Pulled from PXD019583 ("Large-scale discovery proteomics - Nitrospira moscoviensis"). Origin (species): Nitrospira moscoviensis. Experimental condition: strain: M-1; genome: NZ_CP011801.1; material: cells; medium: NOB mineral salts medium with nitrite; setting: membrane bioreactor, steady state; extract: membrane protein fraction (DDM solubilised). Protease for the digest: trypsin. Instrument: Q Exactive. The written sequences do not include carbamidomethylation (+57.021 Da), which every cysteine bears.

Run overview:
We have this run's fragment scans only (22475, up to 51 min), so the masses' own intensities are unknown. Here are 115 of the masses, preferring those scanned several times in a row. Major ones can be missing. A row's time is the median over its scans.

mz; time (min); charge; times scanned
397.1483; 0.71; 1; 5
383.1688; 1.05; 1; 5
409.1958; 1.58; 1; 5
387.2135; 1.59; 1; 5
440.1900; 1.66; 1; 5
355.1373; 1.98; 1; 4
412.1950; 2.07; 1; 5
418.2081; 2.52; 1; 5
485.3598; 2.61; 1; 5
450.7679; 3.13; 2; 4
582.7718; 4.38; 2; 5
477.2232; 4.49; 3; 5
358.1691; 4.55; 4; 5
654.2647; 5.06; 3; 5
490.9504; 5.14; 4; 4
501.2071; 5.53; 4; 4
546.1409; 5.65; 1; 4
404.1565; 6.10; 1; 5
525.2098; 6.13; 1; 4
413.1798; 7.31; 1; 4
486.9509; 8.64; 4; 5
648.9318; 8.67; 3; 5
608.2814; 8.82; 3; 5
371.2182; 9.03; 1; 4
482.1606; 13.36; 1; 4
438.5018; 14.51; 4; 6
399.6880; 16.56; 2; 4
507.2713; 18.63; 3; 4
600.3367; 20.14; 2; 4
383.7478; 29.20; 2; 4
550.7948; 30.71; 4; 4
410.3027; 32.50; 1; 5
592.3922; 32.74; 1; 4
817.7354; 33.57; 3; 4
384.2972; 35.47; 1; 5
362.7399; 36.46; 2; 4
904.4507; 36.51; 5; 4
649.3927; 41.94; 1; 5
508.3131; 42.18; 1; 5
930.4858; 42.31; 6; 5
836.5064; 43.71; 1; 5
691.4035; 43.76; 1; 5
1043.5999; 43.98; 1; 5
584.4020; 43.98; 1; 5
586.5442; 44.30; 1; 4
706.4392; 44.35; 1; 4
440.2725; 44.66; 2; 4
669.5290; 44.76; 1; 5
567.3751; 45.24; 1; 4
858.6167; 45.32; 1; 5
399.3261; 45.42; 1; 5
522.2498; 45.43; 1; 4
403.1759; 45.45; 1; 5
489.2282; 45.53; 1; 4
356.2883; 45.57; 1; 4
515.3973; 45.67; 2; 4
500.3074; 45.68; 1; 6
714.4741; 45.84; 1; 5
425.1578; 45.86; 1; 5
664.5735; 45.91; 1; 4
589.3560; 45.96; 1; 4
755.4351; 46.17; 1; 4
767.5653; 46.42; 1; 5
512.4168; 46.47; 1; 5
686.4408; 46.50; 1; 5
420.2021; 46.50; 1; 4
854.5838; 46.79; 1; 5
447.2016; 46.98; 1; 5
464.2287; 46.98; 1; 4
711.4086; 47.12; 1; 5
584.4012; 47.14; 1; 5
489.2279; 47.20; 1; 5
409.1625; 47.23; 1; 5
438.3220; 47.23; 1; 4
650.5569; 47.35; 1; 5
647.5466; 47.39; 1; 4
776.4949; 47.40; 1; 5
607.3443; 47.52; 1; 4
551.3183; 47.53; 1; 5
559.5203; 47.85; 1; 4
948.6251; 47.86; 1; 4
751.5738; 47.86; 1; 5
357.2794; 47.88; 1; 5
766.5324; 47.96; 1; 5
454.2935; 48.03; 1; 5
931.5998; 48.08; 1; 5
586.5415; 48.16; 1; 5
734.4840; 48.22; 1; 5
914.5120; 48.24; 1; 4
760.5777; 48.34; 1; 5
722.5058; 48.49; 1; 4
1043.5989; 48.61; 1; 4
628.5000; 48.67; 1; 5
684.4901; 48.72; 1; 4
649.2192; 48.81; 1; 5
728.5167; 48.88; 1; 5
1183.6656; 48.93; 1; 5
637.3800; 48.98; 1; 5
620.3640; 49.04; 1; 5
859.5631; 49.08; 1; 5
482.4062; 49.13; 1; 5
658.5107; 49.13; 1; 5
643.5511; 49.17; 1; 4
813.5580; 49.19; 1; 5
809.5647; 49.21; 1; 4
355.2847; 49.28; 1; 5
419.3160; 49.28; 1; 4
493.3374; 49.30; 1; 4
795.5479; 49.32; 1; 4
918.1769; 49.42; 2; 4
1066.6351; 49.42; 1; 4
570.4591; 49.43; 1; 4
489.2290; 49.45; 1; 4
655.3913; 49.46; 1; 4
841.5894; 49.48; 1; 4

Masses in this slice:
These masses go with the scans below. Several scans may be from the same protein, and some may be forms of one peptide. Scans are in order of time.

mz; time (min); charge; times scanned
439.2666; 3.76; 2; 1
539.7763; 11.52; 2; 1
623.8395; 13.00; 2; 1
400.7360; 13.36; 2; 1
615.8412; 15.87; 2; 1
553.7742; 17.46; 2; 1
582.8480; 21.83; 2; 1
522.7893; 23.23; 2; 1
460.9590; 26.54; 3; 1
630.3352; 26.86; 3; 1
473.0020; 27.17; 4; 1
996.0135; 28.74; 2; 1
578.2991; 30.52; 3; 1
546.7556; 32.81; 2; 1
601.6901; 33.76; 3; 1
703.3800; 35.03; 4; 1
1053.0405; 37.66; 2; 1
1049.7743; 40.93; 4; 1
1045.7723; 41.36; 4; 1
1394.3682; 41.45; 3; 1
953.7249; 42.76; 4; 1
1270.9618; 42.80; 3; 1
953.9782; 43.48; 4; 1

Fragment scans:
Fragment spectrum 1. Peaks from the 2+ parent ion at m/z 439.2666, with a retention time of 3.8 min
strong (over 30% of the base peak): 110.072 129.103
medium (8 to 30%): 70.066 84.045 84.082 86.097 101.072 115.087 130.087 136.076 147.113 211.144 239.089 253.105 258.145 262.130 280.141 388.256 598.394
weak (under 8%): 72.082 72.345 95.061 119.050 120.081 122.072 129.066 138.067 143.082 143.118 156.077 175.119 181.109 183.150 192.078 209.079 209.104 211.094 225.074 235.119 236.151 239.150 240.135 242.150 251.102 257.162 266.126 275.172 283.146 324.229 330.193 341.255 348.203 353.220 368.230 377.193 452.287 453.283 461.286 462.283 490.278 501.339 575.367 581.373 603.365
Interpretation: AAHPLLQK - secure, 99%
From: ATP synthase gamma chain (atpG, A0A0K2G6Y5)
Interpreted peaks: 147.113 y1 | 275.172 y2 | 388.256 y3 | 501.339 y4 | 598.394 y5 | 368.230 y6++ | 143.082 b2 | 280.141 b3 | 377.193 b4 | 490.278 b5 | 603.365 b6 | 129.103 y1-H2O | 130.087 y1-NH3 | 257.162 y2-H2O | 258.145 y2-NH3 | 581.373 y5-NH3 | 262.130 b3-H2O | 115.087 a2 | 462.283 a5 | 575.367 a6 | 181.109 internal AH-CO | 183.150 internal PL-CO | 209.104 internal AH | 211.144 internal PL | 235.119 internal HP | 242.150 internal LQ | 324.229 internal PLL | 348.203 internal HPL | 452.287 internal PLLQ | 461.286 internal HPLL | 70.066 immonium P | 84.045 immonium Q-NH3 | 84.082 immonium K-NH3 | 86.097 immonium L/I | 101.072 immonium Q | 110.072 immonium H

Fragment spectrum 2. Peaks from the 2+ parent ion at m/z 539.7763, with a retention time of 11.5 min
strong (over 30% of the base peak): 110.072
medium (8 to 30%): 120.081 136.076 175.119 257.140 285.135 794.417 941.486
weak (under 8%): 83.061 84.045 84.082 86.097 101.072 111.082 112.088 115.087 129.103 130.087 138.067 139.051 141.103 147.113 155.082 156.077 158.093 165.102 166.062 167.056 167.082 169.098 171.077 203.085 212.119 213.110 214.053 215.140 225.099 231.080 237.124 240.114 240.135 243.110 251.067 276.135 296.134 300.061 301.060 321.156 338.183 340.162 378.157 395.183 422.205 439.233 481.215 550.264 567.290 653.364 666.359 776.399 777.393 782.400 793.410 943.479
Interpretation: HFQVQTYR - secure, 99%
From: ATP synthase gamma chain (atpG, A0A0K2G6Y5)
Interpreted peaks: 175.119 y1 | 338.183 y2 | 439.233 y3 | 567.290 y4 | 666.359 y5 | 794.417 y6 | 941.486 y7 | 285.135 b2 | 158.093 y1-NH3 | 321.156 y2-NH3 | 422.205 y3-NH3 | 550.264 y4-NH3 | 777.393 y6-NH3 | 395.183 b3-H2O | 257.140 a2 | 276.135 internal FQ | 84.045 immonium Q-NH3 | 101.072 immonium Q | 110.072 immonium H | 112.088 immonium R-NH3 | 120.081 immonium F | 136.076 immonium Y

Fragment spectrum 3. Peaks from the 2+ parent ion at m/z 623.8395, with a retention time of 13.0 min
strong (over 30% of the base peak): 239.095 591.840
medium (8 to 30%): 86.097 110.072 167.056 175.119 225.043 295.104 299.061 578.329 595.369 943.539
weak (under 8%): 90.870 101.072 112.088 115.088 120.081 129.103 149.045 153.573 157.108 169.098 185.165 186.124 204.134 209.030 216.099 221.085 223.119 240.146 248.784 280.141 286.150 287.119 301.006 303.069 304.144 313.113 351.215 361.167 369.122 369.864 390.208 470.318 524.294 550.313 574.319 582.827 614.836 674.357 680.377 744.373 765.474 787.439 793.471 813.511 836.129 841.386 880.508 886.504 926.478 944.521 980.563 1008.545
Interpretation: M[Oxidation]RGVLGNLSQR - secure, 99%
From: ATP synthase gamma chain (atpG, A0A0K2G6Y5)
Interpreted peaks: 175.119 y1 | 390.208 y3 | 674.357 y6 | 787.439 y7 | 886.504 y8 | 943.539 y9 | 550.313 y10++ | 304.144 b2 | 361.167 b3 | 744.373 b7 | 157.108 y1-H2O | 286.150 y2-NH3 | 240.146 b2-CH4SO | 287.119 b2-NH3 | 793.471 b8-CH4SO | 926.478 b9-H2O | 591.840 precursor-CH4SO++ | 614.836 precursor-H2O++ | 86.097 immonium L/I | 101.072 immonium Q | 112.088 immonium R-NH3

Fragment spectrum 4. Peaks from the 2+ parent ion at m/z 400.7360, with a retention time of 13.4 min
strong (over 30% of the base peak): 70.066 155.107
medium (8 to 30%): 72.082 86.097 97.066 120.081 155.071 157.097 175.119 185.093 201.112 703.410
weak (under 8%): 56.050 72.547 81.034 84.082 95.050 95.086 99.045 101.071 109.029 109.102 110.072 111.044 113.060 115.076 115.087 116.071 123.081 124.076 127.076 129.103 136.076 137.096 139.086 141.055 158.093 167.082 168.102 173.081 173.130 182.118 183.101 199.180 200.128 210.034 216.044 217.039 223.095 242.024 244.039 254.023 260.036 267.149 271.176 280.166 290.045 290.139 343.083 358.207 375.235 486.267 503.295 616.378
Interpretation: PSLQSLR - secure, 99%
From: ATP synthase gamma chain (atpG, A0A0K2G6Y5)
Interpreted peaks: 175.119 y1 | 375.235 y3 | 503.295 y4 | 616.378 y5 | 703.410 y6 | 185.093 b2 | 158.093 y1-NH3 | 271.176 y2-NH3 | 358.207 y3-NH3 | 486.267 y4-NH3 | 167.082 b2-H2O | 280.166 b3-H2O | 157.097 a2 | 70.066 immonium P | 86.097 immonium L/I | 101.071 immonium Q

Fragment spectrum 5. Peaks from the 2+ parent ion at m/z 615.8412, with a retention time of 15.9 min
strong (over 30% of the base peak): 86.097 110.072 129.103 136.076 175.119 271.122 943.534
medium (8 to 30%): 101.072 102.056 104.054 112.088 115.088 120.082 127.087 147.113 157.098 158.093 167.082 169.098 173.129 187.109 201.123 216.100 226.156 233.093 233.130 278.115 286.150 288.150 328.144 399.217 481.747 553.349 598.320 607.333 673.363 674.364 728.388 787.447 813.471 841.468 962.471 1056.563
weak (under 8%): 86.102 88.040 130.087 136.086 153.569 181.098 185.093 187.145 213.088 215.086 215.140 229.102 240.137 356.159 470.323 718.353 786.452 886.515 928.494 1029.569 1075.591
Relative to scan 3, this peptide measures about 16.00 Da lighter. The peaks in common include scan 3's y1, y6, y7, y8 and y9. Shifted by that mass: scan 3's b2 to 288.150, b7 to 728.388.
Interpretation: MRGVLGNLSQR - secure, 99%
From: ATP synthase gamma chain (atpG, A0A0K2G6Y5)
Interpreted peaks: 175.119 y1 | 674.364 y6 | 787.447 y7 | 886.515 y8 | 943.534 y9 | 288.150 b2 | 728.388 b7 | 841.468 b8 | 928.494 b9 | 1056.563 b10 | 158.093 y1-NH3 | 286.150 y2-NH3 | 271.122 b2-NH3 | 328.144 b3-NH3 | 607.333 precursor-NH3++ | 86.097 immonium L/I | 101.072 immonium Q | 104.054 immonium M | 112.088 immonium R-NH3

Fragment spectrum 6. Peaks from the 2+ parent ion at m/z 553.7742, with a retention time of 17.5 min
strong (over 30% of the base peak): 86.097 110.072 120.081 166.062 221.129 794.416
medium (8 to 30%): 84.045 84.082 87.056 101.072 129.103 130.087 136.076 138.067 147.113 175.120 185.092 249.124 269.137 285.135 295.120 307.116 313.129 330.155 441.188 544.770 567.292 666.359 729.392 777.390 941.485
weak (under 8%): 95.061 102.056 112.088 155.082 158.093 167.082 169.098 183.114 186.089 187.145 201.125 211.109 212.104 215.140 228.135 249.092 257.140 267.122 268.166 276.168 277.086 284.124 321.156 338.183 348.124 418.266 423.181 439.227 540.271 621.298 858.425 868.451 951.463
Compared with scan 2, this peptide measures about 28.00 Da heavier. Shared peaks include scan 2's y1, y2, y3, y4, y5, y6 and y7. Moved by the same mass: scan 2's b2 to 313.129.
Interpretation: [Formyl]-HFQVQTYR - probable, 90%
From: ATP synthase gamma chain (atpG, A0A0K2G6Y5)
Interpreted peaks: 175.120 y1 | 338.183 y2 | 439.227 y3 | 567.292 y4 | 666.359 y5 | 794.416 y6 | 941.485 y7 | 166.062 b1 | 313.129 b2 | 441.188 b3 | 158.093 y1-NH3 | 321.156 y2-NH3 | 777.390 y6-NH3 | 295.120 b2-H2O | 423.181 b3-H2O | 138.067 a1 | 285.135 a2 | 544.770 precursor-H2O++ | 228.135 internal QV | 84.045 immonium Q-NH3 | 101.072 immonium Q | 110.072 immonium H | 112.088 immonium R-NH3 | 120.081 immonium F | 136.076 immonium Y

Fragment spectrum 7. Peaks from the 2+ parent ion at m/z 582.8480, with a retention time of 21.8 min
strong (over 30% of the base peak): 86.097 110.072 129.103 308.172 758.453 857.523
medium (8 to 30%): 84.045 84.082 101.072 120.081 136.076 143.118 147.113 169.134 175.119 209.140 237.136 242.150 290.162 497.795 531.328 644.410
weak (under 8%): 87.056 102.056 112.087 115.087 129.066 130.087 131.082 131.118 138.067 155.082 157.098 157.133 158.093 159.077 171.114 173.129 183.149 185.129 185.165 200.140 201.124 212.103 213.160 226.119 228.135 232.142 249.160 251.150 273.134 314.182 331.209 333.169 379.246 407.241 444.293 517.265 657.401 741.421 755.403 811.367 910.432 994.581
Interpretation: GLHVNLSIVGR - secure, 99%
From: ATP synthase gamma chain (atpG, A0A0K2G6Y5)
Interpreted peaks: 175.119 y1 | 232.142 y2 | 331.209 y3 | 444.293 y4 | 531.328 y5 | 644.410 y6 | 758.453 y7 | 857.523 y8 | 994.581 y9 | 497.795 y9++ | 171.114 b2 | 308.172 b3 | 407.241 b4 | 158.093 y1-NH3 | 314.182 y3-NH3 | 741.421 y7-NH3 | 290.162 b3-H2O | 143.118 a2 | 379.246 a4 | 129.103 internal VG-CO | 157.098 internal VG | 173.129 internal LS-CO | 185.165 internal IV-CO | 200.140 internal NL-CO | 201.124 internal LS | 209.140 internal HV-CO | 213.160 internal IV | 228.135 internal NL | 237.136 internal HV | 251.150 internal LH | 86.097 immonium L/I | 87.056 immonium N | 110.072 immonium H | 112.087 immonium R-NH3

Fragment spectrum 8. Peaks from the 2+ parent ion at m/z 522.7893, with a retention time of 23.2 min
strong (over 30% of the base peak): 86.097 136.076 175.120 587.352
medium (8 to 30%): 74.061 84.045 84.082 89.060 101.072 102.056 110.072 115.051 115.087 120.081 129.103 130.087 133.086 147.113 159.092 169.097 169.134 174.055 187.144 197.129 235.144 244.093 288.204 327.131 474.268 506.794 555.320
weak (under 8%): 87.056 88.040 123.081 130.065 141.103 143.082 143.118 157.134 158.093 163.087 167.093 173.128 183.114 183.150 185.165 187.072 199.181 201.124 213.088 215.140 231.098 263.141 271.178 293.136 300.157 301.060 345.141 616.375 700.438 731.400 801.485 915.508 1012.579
Interpretation: GGETILGELR - secure, 99%
From: Phosphatidylserine decarboxylase proenzyme (psd, A0A0K2G8J0)
Interpreted peaks: 175.120 y1 | 288.204 y2 | 474.268 y4 | 587.352 y5 | 700.438 y6 | 801.485 y7 | 115.051 b2 | 244.093 b3 | 345.141 b4 | 158.093 y1-NH3 | 271.178 y2-NH3 | 327.131 b4-H2O | 87.056 a2 | 300.157 internal LGE | 74.061 immonium T | 84.045 immonium E-H2O | 86.097 immonium L/I | 102.056 immonium E

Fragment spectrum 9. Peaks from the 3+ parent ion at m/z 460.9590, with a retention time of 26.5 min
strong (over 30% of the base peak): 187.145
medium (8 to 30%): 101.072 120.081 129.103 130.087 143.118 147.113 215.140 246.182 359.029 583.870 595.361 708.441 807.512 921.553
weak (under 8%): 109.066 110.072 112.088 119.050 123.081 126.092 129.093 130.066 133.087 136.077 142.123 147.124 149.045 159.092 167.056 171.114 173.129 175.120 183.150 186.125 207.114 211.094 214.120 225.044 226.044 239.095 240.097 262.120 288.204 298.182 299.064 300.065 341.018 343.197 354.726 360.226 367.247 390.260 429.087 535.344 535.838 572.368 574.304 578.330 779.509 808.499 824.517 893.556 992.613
Interpretation: TLPLRIDLVNVK - probable, 95%
From: EfeO-type cupredoxin-like domain-containing protein (NITMOv2_3898, A0A0K2GH47)
Interpreted peaks: 147.113 y1 | 246.182 y2 | 360.226 y3 | 535.344 y9++ | 583.870 y10++ | 215.140 b2 | 129.103 y1-H2O | 130.087 y1-NH3 | 343.197 y3-NH3 | 187.145 a2 | 367.247 internal PLR | 595.361 internal PLRID | 708.441 internal PLRIDL | 112.088 immonium R-NH3

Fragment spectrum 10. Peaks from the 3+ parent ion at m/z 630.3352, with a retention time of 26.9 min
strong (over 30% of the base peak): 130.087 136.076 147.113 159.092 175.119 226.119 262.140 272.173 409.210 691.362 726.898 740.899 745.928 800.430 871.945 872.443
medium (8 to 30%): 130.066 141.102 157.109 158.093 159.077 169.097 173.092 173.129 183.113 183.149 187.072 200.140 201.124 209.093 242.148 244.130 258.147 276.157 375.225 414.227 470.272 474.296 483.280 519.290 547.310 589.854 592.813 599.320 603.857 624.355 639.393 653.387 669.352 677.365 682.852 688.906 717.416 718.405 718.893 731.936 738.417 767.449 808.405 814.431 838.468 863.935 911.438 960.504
Interpretation: RAWPIRQEWTGVFDK - secure, 99%
From: ATP synthase gamma chain (atpG, A0A0K2G6Y5)
Interpreted peaks: 147.113 y1 | 262.140 y2 | 409.210 y3 | 414.227 b3 | 519.290 b8++ | 691.362 b11++ | 740.899 b12++ | 814.431 b13++ | 871.945 b14++ | 130.087 y1-NH3 | 244.130 y2-H2O | 682.852 b11-NH3++ | 258.147 internal TGV | 159.092 immonium W | 872.443 b14++ isotope

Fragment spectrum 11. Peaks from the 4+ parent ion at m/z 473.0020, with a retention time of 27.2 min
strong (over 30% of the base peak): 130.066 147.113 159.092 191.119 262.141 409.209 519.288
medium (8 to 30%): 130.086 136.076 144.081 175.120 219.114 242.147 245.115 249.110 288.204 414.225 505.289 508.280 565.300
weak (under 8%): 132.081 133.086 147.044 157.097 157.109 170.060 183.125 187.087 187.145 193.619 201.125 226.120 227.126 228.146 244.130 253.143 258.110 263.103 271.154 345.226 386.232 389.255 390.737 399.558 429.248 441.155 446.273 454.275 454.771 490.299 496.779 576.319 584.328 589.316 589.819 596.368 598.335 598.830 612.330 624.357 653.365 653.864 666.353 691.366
Same neutral mass as scan 10, at another charge and at about the same time. Recurring here: scan 10's b3, b8++, b11++, y1, y2 and y3.
Interpretation: RAWPIRQEWTGVFDK - secure, 99%
From: ATP synthase gamma chain (atpG, A0A0K2G6Y5)
Interpreted peaks: 147.113 y1 | 262.141 y2 | 409.209 y3 | 508.280 y4 | 565.300 y5 | 666.353 y6 | 228.146 b2 | 414.225 b3 | 624.357 b5 | 390.737 b6++ | 454.771 b7++ | 519.288 b8++ | 612.330 b9++ | 691.366 b11++ | 130.086 y1-NH3 | 244.130 y2-H2O | 245.115 y2-NH3 | 386.232 a3 | 596.368 a5 | 157.097 internal GV | 258.110 internal QE | 263.103 internal FD | 159.092 immonium W

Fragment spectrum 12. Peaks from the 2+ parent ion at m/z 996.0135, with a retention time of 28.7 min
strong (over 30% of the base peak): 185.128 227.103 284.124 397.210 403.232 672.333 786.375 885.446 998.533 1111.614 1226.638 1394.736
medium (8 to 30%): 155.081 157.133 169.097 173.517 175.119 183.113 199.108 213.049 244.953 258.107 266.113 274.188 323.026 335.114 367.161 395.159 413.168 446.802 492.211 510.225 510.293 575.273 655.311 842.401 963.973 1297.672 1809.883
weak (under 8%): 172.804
Interpretation: IAEGPEPADLIVNPGDEVR - secure, 99%
From: EfeO-type cupredoxin-like domain-containing protein (NITMOv2_3898, A0A0K2GH47)
Interpreted peaks: 175.119 y1 | 274.188 y2 | 403.232 y3 | 575.273 y5 | 672.333 y6 | 786.375 y7 | 885.446 y8 | 998.533 y9 | 1111.614 y10 | 1226.638 y11 | 1297.672 y12 | 1394.736 y13 | 185.128 b2 | 655.311 y6-NH3 | 157.133 a2 | 155.081 internal GP | 169.097 internal PA | 199.108 internal PE-CO | 227.103 internal PE | 258.107 internal AEG | 266.113 internal EGP-H2O | 284.124 internal EGP | 397.210 internal PADL | 413.168 internal EGPE | 510.293 internal PADLI

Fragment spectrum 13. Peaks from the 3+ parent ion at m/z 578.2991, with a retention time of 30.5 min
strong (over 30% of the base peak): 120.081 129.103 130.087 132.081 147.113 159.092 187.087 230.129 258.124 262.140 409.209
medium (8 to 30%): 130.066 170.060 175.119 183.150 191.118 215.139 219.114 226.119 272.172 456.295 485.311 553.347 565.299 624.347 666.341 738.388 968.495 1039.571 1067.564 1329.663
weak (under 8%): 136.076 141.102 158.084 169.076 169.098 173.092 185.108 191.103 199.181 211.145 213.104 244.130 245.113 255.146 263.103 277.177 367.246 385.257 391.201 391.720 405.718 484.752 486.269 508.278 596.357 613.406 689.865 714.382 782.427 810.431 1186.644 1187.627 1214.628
Relative to scan 11, the neutral mass is about 156.10 Da lighter. Shared peaks include scan 11's y1, y2, y3, y4, y5 and y6. Shifted by that mass: that scan's b3 to 258.124 (b2 here).
Interpretation: AWPIRQEWTGVFDK - secure, 98%
From: ATP synthase gamma chain (atpG, A0A0K2G6Y5)
Interpreted peaks: 147.113 y1 | 262.140 y2 | 409.209 y3 | 508.278 y4 | 565.299 y5 | 666.341 y6 | 689.865 y11++ | 738.388 y12++ | 258.124 b2 | 129.103 y1-H2O | 130.087 y1-NH3 | 244.130 y2-H2O | 245.113 y2-NH3 | 391.201 y3-H2O | 230.129 a2 | 183.150 internal PI-CO | 211.145 internal PI | 263.103 internal FD | 367.246 internal PIR | 624.347 internal PIRQE | 810.431 internal PIRQEW | 120.081 immonium F | 159.092 immonium W

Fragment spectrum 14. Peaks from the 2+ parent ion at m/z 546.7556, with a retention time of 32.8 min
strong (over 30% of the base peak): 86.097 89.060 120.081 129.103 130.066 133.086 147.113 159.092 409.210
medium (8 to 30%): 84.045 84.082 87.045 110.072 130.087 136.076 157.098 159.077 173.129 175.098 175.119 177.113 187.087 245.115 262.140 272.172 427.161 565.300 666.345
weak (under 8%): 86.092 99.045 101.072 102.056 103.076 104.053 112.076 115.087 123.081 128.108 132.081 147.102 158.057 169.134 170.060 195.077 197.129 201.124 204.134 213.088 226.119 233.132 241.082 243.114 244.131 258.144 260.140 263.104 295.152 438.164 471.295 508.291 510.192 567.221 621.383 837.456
Against scan 13, the neutral mass is about 640.38 Da lighter. Shared peaks include that scan's y1, y2, y3, y5 and y6.
Interpretation: [Gln->pyro-Glu]-QEWTGVFDK - secure, 99%
From: ATP synthase gamma chain (atpG, A0A0K2G6Y5)
Interpreted peaks: 147.113 y1 | 262.140 y2 | 409.210 y3 | 565.300 y5 | 666.345 y6 | 241.082 b2 | 427.161 b3 | 129.103 y1-H2O | 130.087 y1-NH3 | 244.131 y2-H2O | 245.115 y2-NH3 | 567.221 b5-H2O | 84.045 a1 | 213.088 a2 | 258.144 internal TGV | 84.082 immonium K-NH3 | 101.072 immonium Q | 102.056 immonium E | 120.081 immonium F | 159.092 immonium W

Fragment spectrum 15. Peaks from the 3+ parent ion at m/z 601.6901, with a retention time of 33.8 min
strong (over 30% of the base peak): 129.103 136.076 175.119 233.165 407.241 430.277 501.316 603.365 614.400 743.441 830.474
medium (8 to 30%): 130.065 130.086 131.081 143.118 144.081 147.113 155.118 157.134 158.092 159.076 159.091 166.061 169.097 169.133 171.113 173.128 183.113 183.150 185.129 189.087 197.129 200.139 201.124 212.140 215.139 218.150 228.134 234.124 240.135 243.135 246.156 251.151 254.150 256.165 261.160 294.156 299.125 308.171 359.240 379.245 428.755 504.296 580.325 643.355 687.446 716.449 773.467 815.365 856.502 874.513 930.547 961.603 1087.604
Interpretation: IHGVPVIGTVSEIAALAR - secure, 99%
From: Putative polysaccharide biosynthesis protein EpsC (epsC, A0A0K2GFY8)
Interpreted peaks: 175.119 y1 | 246.156 y2 | 359.240 y3 | 430.277 y4 | 501.316 y5 | 614.400 y6 | 743.441 y7 | 830.474 y8 | 1087.604 y11 | 251.151 b2 | 308.171 b3 | 407.241 b4 | 504.296 b5 | 603.365 b6 | 716.449 b7 | 773.467 b8 | 874.513 b9 | 158.092 y1-NH3 | 856.502 b9-H2O | 428.755 b9-H2O++ | 379.245 a4 | 131.081 internal GT-CO | 143.118 internal IG-CO | 157.134 internal IA-CO | 159.076 internal GT | 169.133 internal VP-CO | 171.113 internal IG | 173.128 internal TV-CO | 183.113 internal TV-H2O | 185.129 internal IA | 197.129 internal VP | 201.124 internal TV | 215.139 internal EI-CO | 243.135 internal EI | 254.150 internal GVP | 256.165 internal IAA | 294.156 internal HGV

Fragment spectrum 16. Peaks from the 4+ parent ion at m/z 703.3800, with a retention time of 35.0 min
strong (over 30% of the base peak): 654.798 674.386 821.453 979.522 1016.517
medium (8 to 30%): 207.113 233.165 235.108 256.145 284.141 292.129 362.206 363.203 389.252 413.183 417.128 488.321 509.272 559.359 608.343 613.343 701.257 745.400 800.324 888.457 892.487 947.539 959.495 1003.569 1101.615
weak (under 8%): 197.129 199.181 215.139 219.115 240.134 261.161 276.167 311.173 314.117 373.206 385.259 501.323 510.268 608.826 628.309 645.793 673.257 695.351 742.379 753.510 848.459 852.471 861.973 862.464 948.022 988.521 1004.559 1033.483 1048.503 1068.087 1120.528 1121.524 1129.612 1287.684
Interpretation: YAGVPWELGLAETHQTLVLNDLRGR as its M+2 isotope - probable, 90%
From: Glutamate synthase [NADPH] large chain (gltB, A0A0K2GHL8)
Interpreted peaks: 501.323 y4 | 861.973 y15++ | 1003.569 y18++ | 1068.087 y19++ | 1287.684 y23++ | 235.108 b2 | 292.129 b3 | 207.113 a2

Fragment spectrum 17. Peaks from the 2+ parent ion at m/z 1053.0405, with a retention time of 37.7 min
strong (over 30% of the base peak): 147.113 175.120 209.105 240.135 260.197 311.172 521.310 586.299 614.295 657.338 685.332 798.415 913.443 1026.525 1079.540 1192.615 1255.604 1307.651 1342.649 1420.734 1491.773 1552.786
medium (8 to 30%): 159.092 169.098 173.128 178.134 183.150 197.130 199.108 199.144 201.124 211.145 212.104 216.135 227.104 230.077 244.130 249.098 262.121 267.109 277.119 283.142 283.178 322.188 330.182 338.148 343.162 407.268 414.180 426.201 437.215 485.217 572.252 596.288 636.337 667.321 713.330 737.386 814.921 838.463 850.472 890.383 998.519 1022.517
Interpretation: LSFEHALDIGGDLTDNFIK - probable, 90%
From: ATP synthase gamma chain (atpG, A0A0K2G6Y5)
Interpreted peaks: 147.113 y1 | 260.197 y2 | 407.268 y3 | 521.310 y4 | 636.337 y5 | 737.386 y6 | 850.472 y7 | 1022.517 y9 | 1079.540 y10 | 1192.615 y11 | 1307.651 y12 | 1420.734 y13 | 1491.773 y14 | 814.921 y15++ | 201.124 b2 | 614.295 b5 | 685.332 b6 | 798.415 b7 | 913.443 b8 | 1026.525 b9 | 1255.604 b12 | 330.182 b3-H2O | 596.288 b5-H2O | 667.321 b6-H2O | 173.128 a2 | 586.299 a5 | 657.338 a6 | 209.105 internal HA | 230.077 internal DN | 249.098 internal EH-H2O | 262.121 internal NF | 267.109 internal EH | 277.119 internal FE | 322.188 internal HAL | 338.148 internal EHA | 343.162 internal DIGG | 414.180 internal FEH | 437.215 internal HALD | 485.217 internal FEHA

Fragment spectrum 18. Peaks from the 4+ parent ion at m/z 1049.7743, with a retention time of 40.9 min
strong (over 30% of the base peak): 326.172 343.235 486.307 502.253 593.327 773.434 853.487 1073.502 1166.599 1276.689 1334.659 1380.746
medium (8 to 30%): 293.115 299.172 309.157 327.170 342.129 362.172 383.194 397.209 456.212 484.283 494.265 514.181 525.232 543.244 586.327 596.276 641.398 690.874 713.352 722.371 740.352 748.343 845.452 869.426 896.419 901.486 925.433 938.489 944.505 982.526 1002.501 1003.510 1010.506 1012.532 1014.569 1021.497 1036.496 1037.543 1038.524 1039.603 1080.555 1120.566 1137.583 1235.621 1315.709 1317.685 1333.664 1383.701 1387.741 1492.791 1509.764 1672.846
Interpretation: LFPIDPAVEFGM[Oxidation]PQTESAVGGSYLYEPDEGDLLNALVPK as its M+1 isotope - probable, 90%
From: ATP synthase gamma chain (atpG, A0A0K2G6Y5)
Interpreted peaks: 343.235 y3 | 641.398 y6 | 1039.603 y10 | 1380.746 y13 | 690.874 y13++ | 1509.764 y14 | 1672.846 y15 | 586.327 b5 | 853.487 b8 | 982.526 b9 | 1333.664 b12 | 1038.524 y19-NH3++ | 299.172 internal LNA | 326.172 internal PID | 342.129 internal EPD | 383.194 internal DPAV | 397.209 internal IDPA | 456.212 internal PQTE | 494.265 internal PIDPA | 514.181 internal PDEGD | 543.244 internal PQTES | 593.327 internal PIDPAV | 1334.659 b12 isotope

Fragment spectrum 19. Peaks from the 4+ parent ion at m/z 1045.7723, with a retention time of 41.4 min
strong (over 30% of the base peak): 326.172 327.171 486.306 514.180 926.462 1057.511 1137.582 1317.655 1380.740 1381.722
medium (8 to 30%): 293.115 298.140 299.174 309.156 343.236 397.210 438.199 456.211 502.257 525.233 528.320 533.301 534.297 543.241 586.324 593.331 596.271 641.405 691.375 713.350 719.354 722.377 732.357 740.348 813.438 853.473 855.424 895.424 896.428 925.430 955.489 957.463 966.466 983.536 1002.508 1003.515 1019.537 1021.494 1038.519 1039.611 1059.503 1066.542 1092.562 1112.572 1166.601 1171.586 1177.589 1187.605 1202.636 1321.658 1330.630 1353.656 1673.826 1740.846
Interpretation: LFPIDPAVEFGMPQTESAVGGSYLYEPDEGDLLNALVPK as its M+1 isotope - uncertain, 55%
From: ATP synthase gamma chain (atpG, A0A0K2G6Y5), if the peptide is right
Interpreted peaks: 343.236 y3 | 641.405 y6 | 1039.611 y10 | 1380.740 y13 | 586.324 b5 | 853.473 b8 | 1317.655 b12 | 1038.519 y19-NH3++ | 1066.542 y20-H2O++

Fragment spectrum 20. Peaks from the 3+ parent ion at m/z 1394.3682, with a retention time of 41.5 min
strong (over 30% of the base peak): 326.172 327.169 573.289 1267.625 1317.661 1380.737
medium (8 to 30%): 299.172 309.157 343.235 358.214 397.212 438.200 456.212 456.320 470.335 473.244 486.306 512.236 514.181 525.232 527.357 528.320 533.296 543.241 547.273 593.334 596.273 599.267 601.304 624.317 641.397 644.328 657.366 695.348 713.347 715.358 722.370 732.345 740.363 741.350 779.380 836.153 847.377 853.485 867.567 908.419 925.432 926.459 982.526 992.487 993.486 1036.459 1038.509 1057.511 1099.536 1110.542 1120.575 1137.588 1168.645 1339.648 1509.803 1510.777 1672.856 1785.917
Interpretation: LFPIDPAVEFGMPQTESAVGGSYLYEPDEGDLLNALVPK as its M+2 isotope - probable, 90%
From: ATP synthase gamma chain (atpG, A0A0K2G6Y5)
Interpreted peaks: 343.235 y3 | 456.320 y4 | 527.357 y5 | 641.397 y6 | 867.567 y8 | 1168.645 y11 | 1380.737 y13 | 1509.803 y14 | 1672.856 y15 | 1785.917 y16 | 358.214 b3 | 853.485 b8 | 982.526 b9 | 1317.661 b12 | 1038.509 y19-NH3++ | 299.172 internal LNA | 309.157 internal PQT-H2O | 326.172 internal PID | 327.169 internal PQT | 397.212 internal IDPA | 456.212 internal PQTE | 473.244 internal FPID | 514.181 internal PDEGD | 543.241 internal PQTES | 593.334 internal PIDPAV | 601.304 internal PAVEFG

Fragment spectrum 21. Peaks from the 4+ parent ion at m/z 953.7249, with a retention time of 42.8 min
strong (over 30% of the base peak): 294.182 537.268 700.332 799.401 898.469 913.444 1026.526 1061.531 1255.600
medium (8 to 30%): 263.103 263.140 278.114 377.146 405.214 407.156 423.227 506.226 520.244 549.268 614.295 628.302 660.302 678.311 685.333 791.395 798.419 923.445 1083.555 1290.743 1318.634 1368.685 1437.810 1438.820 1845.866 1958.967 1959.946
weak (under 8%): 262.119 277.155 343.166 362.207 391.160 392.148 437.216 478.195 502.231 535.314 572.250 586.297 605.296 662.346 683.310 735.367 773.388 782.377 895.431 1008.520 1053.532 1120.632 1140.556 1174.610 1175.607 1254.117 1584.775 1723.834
Interpretation: LSFEHALDIGGDLTDNFIKGTFDELYVVYNEFK as its M+2 isotope - secure, 99%
From: ATP synthase gamma chain (atpG, A0A0K2G6Y5)
Interpreted peaks: 294.182 y2 | 423.227 y3 | 537.268 y4 | 700.332 y5 | 799.401 y6 | 898.469 y7 | 1061.531 y8 | 1174.610 y9 | 1723.834 y14 | 614.295 b5 | 685.333 b6 | 343.166 b6++ | 798.419 b7 | 913.444 b8 | 1026.526 b9 | 1083.555 b10 | 1140.556 b11 | 1255.600 b12 | 628.302 b12++ | 1368.685 b13 | 735.367 b14++ | 1584.775 b15 | 1845.866 b17 | 923.445 b17++ | 1958.967 b18 | 1254.117 b23++ | 1318.634 b24++ | 277.155 y2-NH3 | 405.214 y3-H2O | 520.244 y4-NH3 | 683.310 y5-NH3 | 782.377 y6-NH3 | 895.431 b8-H2O | 1008.520 b9-H2O | 586.297 a5 | 262.119 internal NF | 263.103 internal FD | 263.140 internal YV | 278.114 internal YN | 362.207 internal YVV | 377.146 internal DNF | 391.160 internal NEF | 392.148 internal FDE | 407.156 internal YNE | 437.216 internal HALD | 478.195 internal TDNF | 506.226 internal VYNE | 1175.607 y9 isotope

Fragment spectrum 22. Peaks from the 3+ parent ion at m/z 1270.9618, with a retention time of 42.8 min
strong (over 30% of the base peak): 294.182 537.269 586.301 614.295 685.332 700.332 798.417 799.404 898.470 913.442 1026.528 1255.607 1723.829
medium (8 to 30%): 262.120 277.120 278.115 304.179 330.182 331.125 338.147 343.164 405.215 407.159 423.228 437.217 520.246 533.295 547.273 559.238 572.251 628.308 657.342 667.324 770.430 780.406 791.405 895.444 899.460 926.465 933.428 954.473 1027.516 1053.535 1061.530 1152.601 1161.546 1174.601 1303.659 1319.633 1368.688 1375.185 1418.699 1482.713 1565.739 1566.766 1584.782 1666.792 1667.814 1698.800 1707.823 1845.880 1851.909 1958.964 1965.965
Interpretation: LSFEHALDIGGDLTDNFIKGTFDELYVVYNEFK as its M+1 isotope - secure, 99%
From: ATP synthase gamma chain (atpG, A0A0K2G6Y5)
Interpreted peaks: 294.182 y2 | 423.228 y3 | 537.269 y4 | 700.332 y5 | 799.404 y6 | 898.470 y7 | 1061.530 y8 | 1174.601 y9 | 1303.659 y10 | 1418.699 y11 | 1565.739 y12 | 1666.792 y13 | 1723.829 y14 | 1851.909 y15 | 926.465 y15++ | 614.295 b5 | 685.332 b6 | 343.164 b6++ | 798.417 b7 | 913.442 b8 | 1026.528 b9 | 1255.607 b12 | 628.308 b12++ | 1368.688 b13 | 1584.782 b15 | 1698.800 b16 | 1845.880 b17 | 1958.964 b18 | 1375.185 b25++ | 405.215 y3-H2O | 520.246 y4-NH3 | 330.182 b3-H2O | 667.324 b6-H2O | 780.406 b7-H2O | 895.444 b8-H2O | 1566.766 b15-H2O | 586.301 a5 | 657.342 a6 | 262.120 internal NF | 277.120 internal FE | 278.115 internal YN | 331.125 internal TDN | 338.147 internal EHA | 407.159 internal YNE | 437.217 internal HALD

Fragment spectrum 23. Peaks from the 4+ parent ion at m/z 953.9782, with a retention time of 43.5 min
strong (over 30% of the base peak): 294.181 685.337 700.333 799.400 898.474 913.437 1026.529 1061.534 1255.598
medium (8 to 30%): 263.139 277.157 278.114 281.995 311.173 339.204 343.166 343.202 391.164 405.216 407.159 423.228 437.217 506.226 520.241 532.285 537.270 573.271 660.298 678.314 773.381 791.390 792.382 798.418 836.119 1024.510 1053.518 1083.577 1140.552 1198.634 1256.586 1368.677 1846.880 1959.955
Interpretation: LSFEHALDIGGDLTDNFIKGTFDELYVVYNEFK as its M+3 isotope - probable, 85%
From: ATP synthase gamma chain (atpG, A0A0K2G6Y5)
Interpreted peaks: 294.181 y2 | 423.228 y3 | 537.270 y4 | 700.333 y5 | 799.400 y6 | 898.474 y7 | 1061.534 y8 | 685.337 b6 | 343.166 b6++ | 798.418 b7 | 913.437 b8 | 1026.529 b9 | 1140.552 b11 | 1255.598 b12 | 1368.677 b13 | 277.157 y2-NH3 | 405.216 y3-H2O | 520.241 y4-NH3 | 263.139 internal YV | 278.114 internal YN | 391.164 internal NEF | 407.159 internal YNE | 437.217 internal HALD | 506.226 internal VYNE

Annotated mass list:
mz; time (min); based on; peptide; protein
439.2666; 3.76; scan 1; AAHPLLQK; atpG
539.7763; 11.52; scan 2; HFQVQTYR; atpG
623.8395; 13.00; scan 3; M[Oxidation]RGVLGNLSQR; atpG
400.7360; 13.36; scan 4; PSLQSLR; atpG
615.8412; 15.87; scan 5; MRGVLGNLSQR; atpG
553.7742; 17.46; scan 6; [Formyl]-HFQVQTYR; atpG
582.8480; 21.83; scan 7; GLHVNLSIVGR; atpG
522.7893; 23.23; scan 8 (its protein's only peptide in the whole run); GGETILGELR; psd (rests on one peptide)
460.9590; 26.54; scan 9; TLPLRIDLVNVK; EfeO-type cupredoxin-like domain-containing protein (A0A0K2GH47)
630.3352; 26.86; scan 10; RAWPIRQEWTGVFDK; atpG
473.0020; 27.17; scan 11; RAWPIRQEWTGVFDK; atpG
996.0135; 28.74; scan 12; IAEGPEPADLIVNPGDEVR; EfeO-type cupredoxin-like domain-containing protein (A0A0K2GH47)
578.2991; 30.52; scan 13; AWPIRQEWTGVFDK; atpG
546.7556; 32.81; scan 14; [Gln->pyro-Glu]-QEWTGVFDK; atpG
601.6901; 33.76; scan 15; IHGVPVIGTVSEIAALAR; epsC
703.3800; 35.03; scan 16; YAGVPWELGLAETHQTLVLNDLRGR as its M+2 isotope; gltB
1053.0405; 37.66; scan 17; LSFEHALDIGGDLTDNFIK; atpG
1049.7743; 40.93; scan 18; LFPIDPAVEFGM[Oxidation]PQTESAVGGSYLYEPDEGDLLNALVPK as its M+1 isotope; atpG
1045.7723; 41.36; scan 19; LFPIDPAVEFGMPQTESAVGGSYLYEPDEGDLLNALVPK as its M+1 isotope (uncertain); atpG, if the peptide is right
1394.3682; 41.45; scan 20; LFPIDPAVEFGMPQTESAVGGSYLYEPDEGDLLNALVPK as its M+2 isotope; atpG
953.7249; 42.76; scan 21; LSFEHALDIGGDLTDNFIKGTFDELYVVYNEFK as its M+2 isotope; atpG
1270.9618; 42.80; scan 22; LSFEHALDIGGDLTDNFIKGTFDELYVVYNEFK as its M+1 isotope; atpG
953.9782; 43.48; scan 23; LSFEHALDIGGDLTDNFIKGTFDELYVVYNEFK as its M+3 isotope; atpG

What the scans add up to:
- Scans 1, 2, 3, 4, 5, 6, 7, 10, 11, 13, 14, 17, 18, 20, 21, 22 and 23: 11 peptides of ATP synthase gamma chain (atpG, A0A0K2G6Y5). These scans cover residues 2-8, 49-59, 63-70, 110-120, 129-176 and 188-234 of its 292 residues. Scan 19 may belong here too.
- Scans 9 and 12: 2 peptides of EfeO-type cupredoxin-like domain-containing protein (NITMOv2_3898, A0A0K2GH47). These scans cover residues 41-59 and 65-76 of its 143 residues.